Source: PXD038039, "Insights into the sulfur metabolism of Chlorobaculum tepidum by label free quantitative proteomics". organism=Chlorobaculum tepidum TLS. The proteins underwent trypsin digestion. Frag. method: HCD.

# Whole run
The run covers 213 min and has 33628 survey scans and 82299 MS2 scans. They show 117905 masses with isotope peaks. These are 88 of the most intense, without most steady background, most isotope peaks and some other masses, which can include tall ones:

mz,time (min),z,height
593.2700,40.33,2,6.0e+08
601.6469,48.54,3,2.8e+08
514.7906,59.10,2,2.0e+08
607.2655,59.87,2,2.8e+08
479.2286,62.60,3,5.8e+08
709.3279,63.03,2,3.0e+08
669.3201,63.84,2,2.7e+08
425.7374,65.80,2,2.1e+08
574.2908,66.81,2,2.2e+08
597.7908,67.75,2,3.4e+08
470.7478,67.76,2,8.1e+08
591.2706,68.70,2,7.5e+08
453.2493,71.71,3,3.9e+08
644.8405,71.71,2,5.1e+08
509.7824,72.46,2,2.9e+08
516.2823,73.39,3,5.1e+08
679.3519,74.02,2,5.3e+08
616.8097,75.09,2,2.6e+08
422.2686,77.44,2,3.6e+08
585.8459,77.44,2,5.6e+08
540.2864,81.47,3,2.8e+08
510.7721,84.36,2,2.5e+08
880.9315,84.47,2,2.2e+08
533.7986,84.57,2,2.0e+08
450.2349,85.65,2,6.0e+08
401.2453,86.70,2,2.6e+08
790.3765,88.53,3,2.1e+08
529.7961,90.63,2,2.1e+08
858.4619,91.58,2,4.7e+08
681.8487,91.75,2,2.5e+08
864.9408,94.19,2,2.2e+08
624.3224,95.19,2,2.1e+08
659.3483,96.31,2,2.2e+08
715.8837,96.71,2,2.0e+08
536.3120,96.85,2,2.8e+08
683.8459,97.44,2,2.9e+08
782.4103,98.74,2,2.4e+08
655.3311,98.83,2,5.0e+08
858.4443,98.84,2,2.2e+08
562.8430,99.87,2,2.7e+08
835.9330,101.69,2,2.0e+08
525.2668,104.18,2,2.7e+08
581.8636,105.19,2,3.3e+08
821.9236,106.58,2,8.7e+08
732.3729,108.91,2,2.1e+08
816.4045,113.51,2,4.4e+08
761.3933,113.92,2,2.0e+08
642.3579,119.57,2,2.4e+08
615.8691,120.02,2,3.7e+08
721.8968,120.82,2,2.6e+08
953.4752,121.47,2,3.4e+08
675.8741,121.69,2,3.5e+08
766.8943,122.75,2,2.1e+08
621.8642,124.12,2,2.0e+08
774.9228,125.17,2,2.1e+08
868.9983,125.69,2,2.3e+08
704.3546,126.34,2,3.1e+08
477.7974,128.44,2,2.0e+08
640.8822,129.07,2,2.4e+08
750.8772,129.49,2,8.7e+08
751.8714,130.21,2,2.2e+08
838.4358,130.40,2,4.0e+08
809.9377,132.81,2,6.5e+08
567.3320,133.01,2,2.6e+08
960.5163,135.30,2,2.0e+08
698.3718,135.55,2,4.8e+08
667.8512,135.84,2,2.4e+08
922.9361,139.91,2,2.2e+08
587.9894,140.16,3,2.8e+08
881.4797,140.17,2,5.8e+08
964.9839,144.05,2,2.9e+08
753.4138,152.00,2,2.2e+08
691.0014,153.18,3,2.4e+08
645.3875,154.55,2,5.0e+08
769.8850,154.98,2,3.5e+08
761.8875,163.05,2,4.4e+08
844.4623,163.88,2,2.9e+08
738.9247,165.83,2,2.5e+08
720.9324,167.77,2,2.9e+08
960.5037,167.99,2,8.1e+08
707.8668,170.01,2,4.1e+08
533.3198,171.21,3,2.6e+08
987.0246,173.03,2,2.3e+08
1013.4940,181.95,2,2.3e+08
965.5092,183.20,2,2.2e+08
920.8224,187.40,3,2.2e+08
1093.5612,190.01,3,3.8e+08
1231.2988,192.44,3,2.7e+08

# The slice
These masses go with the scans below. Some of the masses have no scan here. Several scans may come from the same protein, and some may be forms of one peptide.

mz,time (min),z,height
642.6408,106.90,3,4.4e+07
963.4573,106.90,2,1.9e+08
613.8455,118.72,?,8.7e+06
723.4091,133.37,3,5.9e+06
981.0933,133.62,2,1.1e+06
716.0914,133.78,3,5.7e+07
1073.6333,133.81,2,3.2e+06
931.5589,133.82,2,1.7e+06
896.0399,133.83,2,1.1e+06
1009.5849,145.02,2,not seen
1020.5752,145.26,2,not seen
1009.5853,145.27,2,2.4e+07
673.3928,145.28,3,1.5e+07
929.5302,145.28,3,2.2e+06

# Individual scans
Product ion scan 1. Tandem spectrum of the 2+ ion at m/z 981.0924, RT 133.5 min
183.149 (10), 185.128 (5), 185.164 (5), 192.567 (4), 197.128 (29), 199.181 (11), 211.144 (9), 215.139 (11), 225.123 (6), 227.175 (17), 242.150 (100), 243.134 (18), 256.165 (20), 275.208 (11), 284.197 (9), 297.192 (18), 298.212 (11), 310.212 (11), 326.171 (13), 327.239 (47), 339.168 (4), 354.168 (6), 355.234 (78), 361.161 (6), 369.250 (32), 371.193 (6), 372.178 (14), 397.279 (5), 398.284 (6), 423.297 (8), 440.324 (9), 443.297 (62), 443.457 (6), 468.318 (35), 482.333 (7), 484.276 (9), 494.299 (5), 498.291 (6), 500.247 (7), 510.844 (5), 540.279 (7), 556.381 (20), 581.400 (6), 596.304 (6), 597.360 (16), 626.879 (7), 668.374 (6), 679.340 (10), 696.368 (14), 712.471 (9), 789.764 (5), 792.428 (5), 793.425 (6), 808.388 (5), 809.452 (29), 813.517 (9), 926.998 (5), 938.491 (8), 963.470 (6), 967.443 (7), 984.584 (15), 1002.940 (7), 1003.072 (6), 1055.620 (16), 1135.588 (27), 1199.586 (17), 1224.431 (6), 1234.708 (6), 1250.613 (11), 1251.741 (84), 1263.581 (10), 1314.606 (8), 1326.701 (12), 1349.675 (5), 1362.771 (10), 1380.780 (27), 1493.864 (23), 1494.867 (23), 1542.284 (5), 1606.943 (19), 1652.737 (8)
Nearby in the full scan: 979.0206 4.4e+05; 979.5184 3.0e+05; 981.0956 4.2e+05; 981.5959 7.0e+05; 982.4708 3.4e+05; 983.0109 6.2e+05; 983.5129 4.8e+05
Candidates, best first:
- VAAIIIEPVAGNTGVIPAKK, almost certain, 99%
Protein: Glutamate-1-semialdehyde 2,1-aminomutase (hemL, Q8KAQ7)
Peaks accounted for: 183.149: internal-IP-28; 185.128: internal-AI; 197.128: internal-PV; 199.181: internal-II-28; 211.144: internal-IP; 215.139: internal-IE-28; 225.123: internal-IE-18; 227.175: internal-II; 242.150: b3; 243.134: internal-IE; 256.165: internal-AAI; 275.208: y2; 297.192: internal-PAK; 298.212: internal-AII; 310.212: internal-VIP; 326.171: internal-EPV; 327.239: a4; 355.234: b4; 369.250: internal-AAII; 440.324: a5; 443.297: y4; 468.318: b5; 540.279: internal-PVAGNT; 556.381: y5; 581.400: b6; 712.471: y7; 813.517: y8; 984.584: y10; 1055.620: y11; 1234.708: y13-17; 1251.741: y13; 1362.771: y14-18; 1380.780: y14; 1493.864: y15; 1494.867: y15 M+1; 1606.943: y16

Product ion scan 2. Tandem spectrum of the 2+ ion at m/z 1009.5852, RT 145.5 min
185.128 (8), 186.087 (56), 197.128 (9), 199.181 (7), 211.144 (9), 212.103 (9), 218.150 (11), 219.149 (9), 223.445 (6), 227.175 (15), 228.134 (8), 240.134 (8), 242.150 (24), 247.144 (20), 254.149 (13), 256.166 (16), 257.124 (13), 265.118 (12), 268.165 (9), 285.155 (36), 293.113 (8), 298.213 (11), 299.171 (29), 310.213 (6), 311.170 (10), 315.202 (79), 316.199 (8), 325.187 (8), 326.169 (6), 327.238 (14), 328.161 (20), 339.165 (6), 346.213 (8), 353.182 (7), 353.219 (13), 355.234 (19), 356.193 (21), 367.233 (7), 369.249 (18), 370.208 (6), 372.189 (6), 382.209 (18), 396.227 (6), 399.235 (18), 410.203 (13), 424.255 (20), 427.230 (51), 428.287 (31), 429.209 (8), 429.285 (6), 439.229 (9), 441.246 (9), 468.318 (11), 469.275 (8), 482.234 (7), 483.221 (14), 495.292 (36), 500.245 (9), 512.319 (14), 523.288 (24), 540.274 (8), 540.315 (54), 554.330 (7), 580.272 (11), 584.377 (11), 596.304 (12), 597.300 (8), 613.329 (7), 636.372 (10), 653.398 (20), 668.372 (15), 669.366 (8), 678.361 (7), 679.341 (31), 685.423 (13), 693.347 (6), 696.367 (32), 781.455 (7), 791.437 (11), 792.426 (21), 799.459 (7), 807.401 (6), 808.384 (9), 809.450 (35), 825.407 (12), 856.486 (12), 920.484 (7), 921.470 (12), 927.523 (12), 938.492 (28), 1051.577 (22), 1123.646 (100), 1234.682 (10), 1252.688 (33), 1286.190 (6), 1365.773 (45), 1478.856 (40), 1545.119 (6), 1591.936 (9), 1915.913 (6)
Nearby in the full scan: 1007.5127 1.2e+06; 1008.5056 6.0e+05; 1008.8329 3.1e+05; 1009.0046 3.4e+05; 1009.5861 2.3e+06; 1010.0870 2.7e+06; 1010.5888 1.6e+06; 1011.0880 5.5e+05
Candidates, best first:
- GQVAAIIIEPVAGNTGVIPAK, almost certain, 99%
Protein: Glutamate-1-semialdehyde 2,1-aminomutase (hemL, Q8KAQ7)
Peaks accounted for: 185.128: internal-AI; 186.087: b2; 197.128: internal-PV; 199.181: internal-II-28; 211.144: internal-IP; 218.150: y2; 227.175: internal-II; 228.134: internal-QV; 242.150: internal-VAA; 256.166: internal-AAI; 268.165: internal-PVA; 285.155: b3; 298.213: internal-AII; 299.171: internal-QVA; 310.213: internal-VIP; 315.202: y3; 325.187: internal-PVAG; 326.169: internal-EPV; 339.165: b4-17; 355.234: internal-VAAI; 356.193: b4; 367.233: internal-GVIP; 369.249: internal-AAII; 370.208: internal-QVAA; 372.189: internal-NTGV; 399.235: a5; 410.203: b5-17; 427.230: b5; 428.287: y4; 439.229: internal-PVAGN; 512.319: a6; 523.288: b6-17; 540.274: internal-PVAGNT; 540.315: b6; 584.377: y6; 636.372: b7-17; 653.398: b7; 685.423: y7; 781.455: y8-18; 799.459: y8; 856.486: y9; 927.523: y10; 1123.646: y12; 1234.682: y13-18; 1252.688: y13; 1365.773: y14; 1478.856: y15; 1591.936: y16

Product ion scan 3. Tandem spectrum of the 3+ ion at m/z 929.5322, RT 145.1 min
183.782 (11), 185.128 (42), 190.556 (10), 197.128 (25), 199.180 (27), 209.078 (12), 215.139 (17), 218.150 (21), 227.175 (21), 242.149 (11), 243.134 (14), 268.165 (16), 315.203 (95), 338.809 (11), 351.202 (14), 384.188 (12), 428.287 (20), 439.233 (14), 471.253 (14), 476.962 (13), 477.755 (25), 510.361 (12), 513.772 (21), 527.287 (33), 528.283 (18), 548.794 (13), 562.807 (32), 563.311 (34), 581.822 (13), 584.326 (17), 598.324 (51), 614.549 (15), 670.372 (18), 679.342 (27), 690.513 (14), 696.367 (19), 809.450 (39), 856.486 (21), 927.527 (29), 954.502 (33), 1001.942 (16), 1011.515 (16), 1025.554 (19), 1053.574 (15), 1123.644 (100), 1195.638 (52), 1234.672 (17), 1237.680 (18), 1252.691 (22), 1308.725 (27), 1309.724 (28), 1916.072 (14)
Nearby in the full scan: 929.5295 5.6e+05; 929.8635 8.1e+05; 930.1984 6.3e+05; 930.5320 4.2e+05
Compared with scan 2, the neutral mass is about 768.42 Da heavier. Recurring here: scan 2's y2, y3, y4, y9, y10, y12 and y13. Shifted by that mass: that scan's b2 to 954.502 (b9 here), b3 to 1053.574 (b10 here), b5 to 1195.638 (b12 here), b6 to 1308.725 (b13 here).
Candidates, best first:
- AIVNENKGQVAAIIIEPVAGNTGVIPAK, almost certain, 99%
Protein: Glutamate-1-semialdehyde 2,1-aminomutase (hemL, Q8KAQ7)
Peaks accounted for: 185.128: b2; 197.128: internal-PV; 199.180: internal-II-28; 215.139: internal-IE-28; 218.150: y2; 227.175: internal-II; 242.149: internal-VAA; 243.134: internal-IE; 268.165: internal-PVA; 315.203: y3; 428.287: y4; 439.233: internal-PVAGN; 477.755: b9^2+; 527.287: b5; 562.807: b11^2+; 563.311: b11^2+ M+1; 598.324: b12^2+; 856.486: y9; 927.527: y10; 954.502: b9; 1053.574: b10; 1123.644: y12; 1195.638: b12; 1234.672: y13-18; 1252.691: y13; 1308.725: b13; 1309.724: b13 M+1

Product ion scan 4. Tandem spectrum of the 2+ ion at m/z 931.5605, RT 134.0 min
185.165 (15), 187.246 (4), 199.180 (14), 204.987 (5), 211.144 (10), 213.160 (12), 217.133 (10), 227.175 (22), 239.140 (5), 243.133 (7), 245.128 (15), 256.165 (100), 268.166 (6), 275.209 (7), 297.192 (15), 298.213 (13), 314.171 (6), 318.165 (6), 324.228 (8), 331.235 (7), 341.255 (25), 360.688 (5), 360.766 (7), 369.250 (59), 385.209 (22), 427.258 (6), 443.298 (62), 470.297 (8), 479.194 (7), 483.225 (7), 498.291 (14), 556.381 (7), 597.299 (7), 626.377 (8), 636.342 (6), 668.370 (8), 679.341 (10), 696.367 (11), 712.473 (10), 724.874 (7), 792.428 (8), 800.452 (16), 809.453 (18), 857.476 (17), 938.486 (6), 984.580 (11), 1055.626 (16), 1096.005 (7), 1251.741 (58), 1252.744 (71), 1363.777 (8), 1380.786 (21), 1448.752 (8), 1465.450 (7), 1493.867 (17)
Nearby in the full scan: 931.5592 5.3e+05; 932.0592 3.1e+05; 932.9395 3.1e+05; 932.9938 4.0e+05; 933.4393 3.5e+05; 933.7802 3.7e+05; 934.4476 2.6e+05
Compared with scan 1, this peptide measures about 99.06 Da lighter. Shared peaks include that scan's y4, y5, y7, y10, y11, y13, y14 and y15. Moved by the same mass: scan 1's b4 to 256.165 (b3 here), b5 to 369.250 (b4 here).
Candidates, best first:
- AAIIIEPVAGNTGVIPAKK, almost certain, 99%
Protein: Glutamate-1-semialdehyde 2,1-aminomutase (hemL, Q8KAQ7)
Peaks accounted for: 185.165: internal-VI-28; 199.180: internal-II-28; 211.144: internal-IP; 213.160: internal-VI; 227.175: internal-II; 243.133: internal-IE; 256.165: b3; 268.166: internal-PVA; 275.209: y2; 297.192: internal-PAK; 298.213: internal-AII; 341.255: a4; 369.250: b4; 443.298: y4; 556.381: y5; 626.377: y13^2+; 712.473: y7; 984.580: y10; 1055.626: y11; 1251.741: y13; 1252.744: y13 M+1; 1380.786: y14; 1493.867: y15

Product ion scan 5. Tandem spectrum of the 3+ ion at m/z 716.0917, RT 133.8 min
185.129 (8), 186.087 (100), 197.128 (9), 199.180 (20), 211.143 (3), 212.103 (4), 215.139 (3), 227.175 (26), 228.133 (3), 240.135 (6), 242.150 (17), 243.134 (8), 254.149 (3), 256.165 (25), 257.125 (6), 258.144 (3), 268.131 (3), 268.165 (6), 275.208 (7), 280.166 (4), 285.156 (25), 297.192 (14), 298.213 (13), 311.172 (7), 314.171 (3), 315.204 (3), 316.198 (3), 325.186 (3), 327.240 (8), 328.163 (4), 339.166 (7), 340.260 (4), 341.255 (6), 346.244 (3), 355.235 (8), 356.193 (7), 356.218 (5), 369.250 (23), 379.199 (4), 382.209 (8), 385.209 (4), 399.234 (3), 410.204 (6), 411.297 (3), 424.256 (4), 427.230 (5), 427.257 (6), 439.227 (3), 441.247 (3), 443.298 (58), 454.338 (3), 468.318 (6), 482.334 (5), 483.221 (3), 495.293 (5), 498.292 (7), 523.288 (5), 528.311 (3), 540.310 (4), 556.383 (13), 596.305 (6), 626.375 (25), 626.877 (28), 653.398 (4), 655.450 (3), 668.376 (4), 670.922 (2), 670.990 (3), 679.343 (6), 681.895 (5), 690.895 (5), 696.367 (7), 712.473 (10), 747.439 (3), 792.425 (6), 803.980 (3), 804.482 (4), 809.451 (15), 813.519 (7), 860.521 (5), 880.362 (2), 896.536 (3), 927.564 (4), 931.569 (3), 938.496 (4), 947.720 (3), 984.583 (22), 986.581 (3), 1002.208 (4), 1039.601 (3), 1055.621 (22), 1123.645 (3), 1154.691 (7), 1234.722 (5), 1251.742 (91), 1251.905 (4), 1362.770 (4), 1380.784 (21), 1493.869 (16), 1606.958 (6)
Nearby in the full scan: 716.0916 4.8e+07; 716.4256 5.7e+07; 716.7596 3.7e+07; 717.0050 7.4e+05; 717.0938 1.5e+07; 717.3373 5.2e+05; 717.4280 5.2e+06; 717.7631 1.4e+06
Compared with scan 2, this peptide measures about 128.10 Da heavier. Shared peaks include that scan's b2, b3, b4, b5, b6 and b7. Moved by the same mass: scan 2's y2 to 346.244 (y3 here), y3 to 443.298 (y4 here), y4 to 556.383 (y5 here), y6 to 712.473 (y7 here), y7 to 813.519 (y8 here).
Candidates, best first:
- GQVAAIIIEPVAGNTGVIPAKK, almost certain, 99%
Protein: Glutamate-1-semialdehyde 2,1-aminomutase (hemL, Q8KAQ7)
Peaks accounted for: 185.129: internal-AI; 186.087: b2; 197.128: internal-PV; 199.180: internal-II-28; 211.143: internal-IP; 215.139: internal-IE-28; 227.175: internal-II; 228.133: internal-QV; 240.135: internal-TGV-18; 242.150: internal-VAA; 243.134: internal-IE; 256.165: internal-AAI; 258.144: internal-TGV; 268.131: b3-17; 268.165: internal-PVA; 275.208: y2; 285.156: b3; 297.192: internal-PAK; 298.213: internal-AII; 325.186: internal-PVAG; 339.166: b4-17; 340.260: internal-III; 346.244: y3; 355.235: internal-VAAI; 356.193: b4; 356.218: internal-IIE; 369.250: internal-AAII; 399.234: a5; 410.204: b5-17; 411.297: internal-AIII; 427.230: b5; 439.227: internal-PVAGN; 443.298: y4; 523.288: b6-17; 528.311: y11^2+; 540.310: b6; 556.383: y5; 626.375: y13^2+; 626.877: y13^2+ M+1; 653.398: b7; 655.450: y6; 681.895: y14-18^2+; 690.895: y14^2+; 712.473: y7; 747.439: y15^2+; 803.980: y16^2+; 804.482: y16^2+ M+1; 813.519: y8; 860.521: y17^2+; 927.564: y9; 984.583: y10; 1055.621: y11; 1154.691: y12; 1234.722: y13-17; 1251.742: y13; 1362.770: y14-18; 1380.784: y14; 1493.869: y15; 1606.958: y16

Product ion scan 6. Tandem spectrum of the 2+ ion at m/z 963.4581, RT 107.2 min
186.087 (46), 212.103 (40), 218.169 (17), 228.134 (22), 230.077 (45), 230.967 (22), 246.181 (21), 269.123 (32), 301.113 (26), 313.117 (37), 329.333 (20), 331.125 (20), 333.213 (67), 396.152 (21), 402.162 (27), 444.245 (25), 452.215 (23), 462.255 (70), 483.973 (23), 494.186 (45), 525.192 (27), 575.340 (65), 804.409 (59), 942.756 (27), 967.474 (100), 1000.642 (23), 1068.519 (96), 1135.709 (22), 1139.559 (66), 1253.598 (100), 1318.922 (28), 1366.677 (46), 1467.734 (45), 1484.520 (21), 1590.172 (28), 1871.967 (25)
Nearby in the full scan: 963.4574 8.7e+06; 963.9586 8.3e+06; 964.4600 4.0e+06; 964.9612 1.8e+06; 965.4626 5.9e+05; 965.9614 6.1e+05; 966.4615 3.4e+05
Candidates, best first:
- GTANDTLNATYNDIESVK, almost certain, 99%
Protein: Glutamate-1-semialdehyde 2,1-aminomutase (hemL, Q8KAQ7)
Peaks accounted for: 186.087: internal-AN; 212.103: b3-18; 228.134: internal-LN; 230.077: internal-ND; 246.181: y2; 301.113: internal-AND; 313.117: internal-NDT-18; 331.125: internal-NDT; 333.213: y3; 402.162: internal-TAND; 444.245: y4-18; 462.255: y4; 494.186: internal-TYND; 575.340: y5; 804.409: y7; 967.474: y8; 1068.519: y9; 1139.559: y10; 1253.598: y11; 1366.677: y12; 1467.734: y13

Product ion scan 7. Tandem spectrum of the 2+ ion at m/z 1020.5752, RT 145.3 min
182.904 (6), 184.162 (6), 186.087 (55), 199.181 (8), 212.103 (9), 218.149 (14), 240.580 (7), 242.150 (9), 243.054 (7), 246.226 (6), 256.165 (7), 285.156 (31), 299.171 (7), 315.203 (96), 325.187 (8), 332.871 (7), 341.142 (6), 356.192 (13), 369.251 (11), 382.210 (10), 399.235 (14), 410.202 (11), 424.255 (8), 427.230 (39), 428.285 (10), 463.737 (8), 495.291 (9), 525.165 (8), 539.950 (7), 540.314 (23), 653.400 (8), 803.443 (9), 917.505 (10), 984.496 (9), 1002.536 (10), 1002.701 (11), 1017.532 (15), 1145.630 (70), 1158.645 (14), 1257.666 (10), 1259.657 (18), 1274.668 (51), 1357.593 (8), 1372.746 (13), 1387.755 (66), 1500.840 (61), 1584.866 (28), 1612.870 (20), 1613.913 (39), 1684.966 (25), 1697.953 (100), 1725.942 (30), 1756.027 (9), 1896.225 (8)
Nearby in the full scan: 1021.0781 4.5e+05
Relative to scan 2, this peptide measures about 21.98 Da heavier. Shared peaks include scan 2's b3, b4, b5, b6, b7, y2, y3 and y4. Moved by the same mass: that scan's y13 to 1274.668, y14 to 1387.755, y15 to 1500.840, y16 to 1613.913.
Candidates, best first:
- GQVAAIIIEPVAGNTGVIPAK and a sodium ion in place of a proton (+21.982 Da), position not fixed by the fragments, highly likely, 90%
Protein: Glutamate-1-semialdehyde 2,1-aminomutase (hemL, Q8KAQ7)
Peaks accounted for: 186.087: b2; 218.149: y2; 242.150: internal-VAA; 256.165: internal-AAI; 285.156: b3; 299.171: internal-QVA; 315.203: y3; 325.187: internal-PVAG; 356.192: b4; 369.251: internal-AAII; 399.235: a5; 410.202: b5-17; 427.230: b5; 428.285: y4; 540.314: b6; 653.400: b7; 917.505: b9; 1274.668: y13; 1387.755: y14; 1500.840: y15; 1584.866: a17; 1612.870: b17; 1613.913: y16; 1684.966: y17; 1697.953: a18; 1725.942: b18

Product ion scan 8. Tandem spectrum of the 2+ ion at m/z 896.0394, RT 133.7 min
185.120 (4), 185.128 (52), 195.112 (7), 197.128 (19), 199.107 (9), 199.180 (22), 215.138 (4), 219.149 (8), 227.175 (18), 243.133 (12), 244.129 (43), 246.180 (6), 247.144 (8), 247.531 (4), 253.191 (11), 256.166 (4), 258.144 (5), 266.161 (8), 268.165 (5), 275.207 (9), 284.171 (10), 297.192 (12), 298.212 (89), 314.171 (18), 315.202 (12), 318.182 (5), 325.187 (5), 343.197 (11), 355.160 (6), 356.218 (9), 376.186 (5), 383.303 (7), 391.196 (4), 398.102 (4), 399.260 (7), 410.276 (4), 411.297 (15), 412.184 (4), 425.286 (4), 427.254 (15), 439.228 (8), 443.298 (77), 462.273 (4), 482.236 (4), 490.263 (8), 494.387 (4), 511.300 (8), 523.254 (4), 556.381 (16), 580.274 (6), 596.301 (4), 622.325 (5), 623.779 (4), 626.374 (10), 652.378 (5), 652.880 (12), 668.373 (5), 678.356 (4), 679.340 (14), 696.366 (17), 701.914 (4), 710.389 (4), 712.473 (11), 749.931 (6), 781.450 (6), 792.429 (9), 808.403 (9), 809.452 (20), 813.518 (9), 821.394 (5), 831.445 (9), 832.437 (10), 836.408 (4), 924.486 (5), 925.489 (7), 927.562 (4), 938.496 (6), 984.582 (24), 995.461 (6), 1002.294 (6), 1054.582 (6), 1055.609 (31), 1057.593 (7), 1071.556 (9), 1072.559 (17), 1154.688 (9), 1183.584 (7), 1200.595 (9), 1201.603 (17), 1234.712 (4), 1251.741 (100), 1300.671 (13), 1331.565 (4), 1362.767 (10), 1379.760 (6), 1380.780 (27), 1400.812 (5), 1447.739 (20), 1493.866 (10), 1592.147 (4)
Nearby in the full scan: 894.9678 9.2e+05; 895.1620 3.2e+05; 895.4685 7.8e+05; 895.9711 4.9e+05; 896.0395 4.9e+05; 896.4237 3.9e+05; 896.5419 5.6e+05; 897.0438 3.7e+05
Against scan 4, the neutral mass is about 71.04 Da lighter. The two peak together, so the shorter may have broken off the longer in the ion source. The peaks in common include that scan's y4, y5, y7, y10, y13, y13^2+, y14 and y15. Moved by the same mass: scan 4's b3 to 185.128 (b2 here), b4 to 298.212 (b3 here).
Candidates, best first:
- AIIIEPVAGNTGVIPAKK, almost certain, 99%
Protein: Glutamate-1-semialdehyde 2,1-aminomutase (hemL, Q8KAQ7)
Peaks accounted for: 185.128: b2; 197.128: internal-PV; 199.180: internal-II-28; 215.138: internal-IE-28; 227.175: internal-II; 243.133: internal-IE; 258.144: internal-TGV; 268.165: internal-PVA; 275.207: y2; 297.192: internal-PAK; 298.212: b3; 325.187: internal-PVAG; 356.218: internal-IIE; 383.303: a4; 410.276: internal-IPAK; 411.297: b4; 425.286: y4-18; 439.228: internal-PVAGN; 443.298: y4; 556.381: y5; 626.374: y13^2+; 712.473: y7; 813.518: y8; 927.562: y9; 984.582: y10; 1154.688: y12; 1234.712: y13-17; 1251.741: y13; 1362.767: y14-18; 1380.780: y14; 1493.866: y15

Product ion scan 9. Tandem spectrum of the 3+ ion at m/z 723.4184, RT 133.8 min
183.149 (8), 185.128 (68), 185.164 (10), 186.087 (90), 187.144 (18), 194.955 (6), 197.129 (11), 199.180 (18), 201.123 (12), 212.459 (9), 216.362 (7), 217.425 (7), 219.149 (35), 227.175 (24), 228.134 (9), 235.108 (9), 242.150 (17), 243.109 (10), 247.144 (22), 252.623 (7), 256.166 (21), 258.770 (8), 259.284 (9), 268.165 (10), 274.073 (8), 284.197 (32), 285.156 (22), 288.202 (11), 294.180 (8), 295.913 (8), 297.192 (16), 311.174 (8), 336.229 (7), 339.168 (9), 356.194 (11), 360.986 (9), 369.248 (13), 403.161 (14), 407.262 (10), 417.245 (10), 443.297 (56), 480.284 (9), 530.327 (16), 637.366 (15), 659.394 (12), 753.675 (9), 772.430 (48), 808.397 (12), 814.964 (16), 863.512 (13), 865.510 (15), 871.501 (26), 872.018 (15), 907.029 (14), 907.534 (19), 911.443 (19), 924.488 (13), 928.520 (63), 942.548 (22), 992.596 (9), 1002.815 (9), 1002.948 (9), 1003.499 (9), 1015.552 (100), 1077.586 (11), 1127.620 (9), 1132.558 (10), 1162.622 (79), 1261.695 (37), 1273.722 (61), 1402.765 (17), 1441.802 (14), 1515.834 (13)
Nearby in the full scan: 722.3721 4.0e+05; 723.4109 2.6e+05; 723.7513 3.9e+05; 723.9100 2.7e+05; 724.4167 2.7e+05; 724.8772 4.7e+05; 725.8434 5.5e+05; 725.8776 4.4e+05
Candidates, best first: unassigned

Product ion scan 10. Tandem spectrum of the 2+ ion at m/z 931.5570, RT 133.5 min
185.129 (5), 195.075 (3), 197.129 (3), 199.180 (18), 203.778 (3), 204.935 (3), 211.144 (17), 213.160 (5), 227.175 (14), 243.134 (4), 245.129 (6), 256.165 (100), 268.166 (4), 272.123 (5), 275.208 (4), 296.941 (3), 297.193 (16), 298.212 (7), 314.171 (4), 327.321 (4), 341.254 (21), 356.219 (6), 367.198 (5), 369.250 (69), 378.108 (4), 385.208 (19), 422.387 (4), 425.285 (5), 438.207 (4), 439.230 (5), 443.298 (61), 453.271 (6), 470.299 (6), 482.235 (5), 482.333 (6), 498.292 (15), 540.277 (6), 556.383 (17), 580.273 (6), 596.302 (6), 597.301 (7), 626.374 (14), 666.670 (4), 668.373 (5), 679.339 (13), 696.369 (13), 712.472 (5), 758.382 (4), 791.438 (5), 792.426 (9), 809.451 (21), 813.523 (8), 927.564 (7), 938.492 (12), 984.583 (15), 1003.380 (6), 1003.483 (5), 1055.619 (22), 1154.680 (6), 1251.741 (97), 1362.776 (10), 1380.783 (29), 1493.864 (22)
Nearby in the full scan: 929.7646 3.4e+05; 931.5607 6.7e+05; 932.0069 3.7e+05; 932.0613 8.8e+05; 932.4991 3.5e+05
Same precursor as scan 4. Recurring here: scan 4's y5, y7, y10, y11, y13, y13^2+, y14 and y15.
Candidates, best first:
- AAIIIEPVAGNTGVIPAKK, almost certain, 99%
Protein: Glutamate-1-semialdehyde 2,1-aminomutase (hemL, Q8KAQ7)
Peaks accounted for: 185.129: internal-AI; 197.129: internal-PV; 199.180: internal-II-28; 211.144: internal-IP; 213.160: internal-VI; 227.175: internal-II; 243.134: internal-IE; 256.165: b3; 268.166: internal-PVA; 275.208: y2; 297.193: internal-PAK; 298.212: internal-AII; 341.254: a4; 356.219: internal-IIE; 369.250: b4; 425.285: y4-18; 439.230: internal-PVAGN; 443.298: y4; 453.271: internal-IIEP; 482.333: b5; 540.277: internal-PVAGNT; 556.383: y5; 626.374: y13^2+; 712.472: y7; 813.523: y8; 927.564: y9; 984.583: y10; 1055.619: y11; 1154.680: y12; 1251.741: y13; 1362.776: y14-18; 1380.783: y14; 1493.864: y15

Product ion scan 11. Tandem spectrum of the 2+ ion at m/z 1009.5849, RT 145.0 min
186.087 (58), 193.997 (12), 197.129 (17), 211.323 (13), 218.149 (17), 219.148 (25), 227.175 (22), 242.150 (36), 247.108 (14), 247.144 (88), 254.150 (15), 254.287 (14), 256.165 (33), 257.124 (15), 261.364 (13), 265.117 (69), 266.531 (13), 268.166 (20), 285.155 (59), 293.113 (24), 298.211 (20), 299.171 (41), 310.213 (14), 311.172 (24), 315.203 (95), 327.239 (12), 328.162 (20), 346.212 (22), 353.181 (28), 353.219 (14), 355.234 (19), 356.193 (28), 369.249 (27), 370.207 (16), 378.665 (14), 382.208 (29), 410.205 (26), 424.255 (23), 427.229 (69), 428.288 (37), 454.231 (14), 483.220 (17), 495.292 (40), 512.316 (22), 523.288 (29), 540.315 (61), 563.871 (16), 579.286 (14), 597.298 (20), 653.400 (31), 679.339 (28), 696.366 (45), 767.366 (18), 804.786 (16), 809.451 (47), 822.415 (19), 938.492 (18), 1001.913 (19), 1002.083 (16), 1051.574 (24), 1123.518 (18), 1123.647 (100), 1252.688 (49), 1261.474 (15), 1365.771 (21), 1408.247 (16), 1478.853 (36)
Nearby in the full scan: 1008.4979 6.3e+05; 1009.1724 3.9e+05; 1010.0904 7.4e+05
The same precursor as scan 2. The peaks in common include scan 2's b7, y2, y3, y4, y12, y13, y14 and y15.
Candidates, best first:
- GQVAAIIIEPVAGNTGVIPAK, almost certain, 99%
Protein: Glutamate-1-semialdehyde 2,1-aminomutase (hemL, Q8KAQ7)
Peaks accounted for: 186.087: b2; 218.149: y2; 242.150: internal-VAA; 256.165: internal-AAI; 268.166: internal-PVA; 285.155: b3; 298.211: internal-AII; 299.171: internal-QVA; 310.213: internal-VIP; 315.203: y3; 355.234: internal-VAAI; 356.193: b4; 369.249: internal-AAII; 370.207: internal-QVAA; 410.205: b5-17; 427.229: b5; 428.288: y4; 512.316: a6; 523.288: b6-17; 540.315: b6; 653.400: b7; 1123.647: y12; 1252.688: y13; 1365.771: y14; 1478.853: y15

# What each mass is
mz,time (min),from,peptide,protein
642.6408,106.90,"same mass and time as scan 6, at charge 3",GTANDTLNATYNDIESVK,hemL
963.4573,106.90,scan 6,GTANDTLNATYNDIESVK,hemL
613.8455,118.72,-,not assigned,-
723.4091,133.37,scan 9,not assigned,-
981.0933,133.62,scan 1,VAAIIIEPVAGNTGVIPAKK,hemL
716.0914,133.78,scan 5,GQVAAIIIEPVAGNTGVIPAKK,hemL
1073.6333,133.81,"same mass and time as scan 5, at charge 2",GQVAAIIIEPVAGNTGVIPAKK,hemL
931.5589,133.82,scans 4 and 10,AAIIIEPVAGNTGVIPAKK,hemL
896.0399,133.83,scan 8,AIIIEPVAGNTGVIPAKK,hemL
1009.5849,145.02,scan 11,GQVAAIIIEPVAGNTGVIPAK,hemL
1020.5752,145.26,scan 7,GQVAAIIIEPVAGNTGVIPAK with a sodium ion in place of a proton (+21.982 Da); the site is not settled,hemL
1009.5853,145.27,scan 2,GQVAAIIIEPVAGNTGVIPAK,hemL
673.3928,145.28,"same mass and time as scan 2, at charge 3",GQVAAIIIEPVAGNTGVIPAK,hemL
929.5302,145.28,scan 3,AIVNENKGQVAAIIIEPVAGNTGVIPAK,hemL

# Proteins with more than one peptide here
- Scans 1, 2, 3, 4, 5, 6, 7, 8, 10 and 11: 7 peptides of Glutamate-1-semialdehyde 2,1-aminomutase (hemL, Q8KAQ7). These scans cover residues 175-221 of its 431 residues.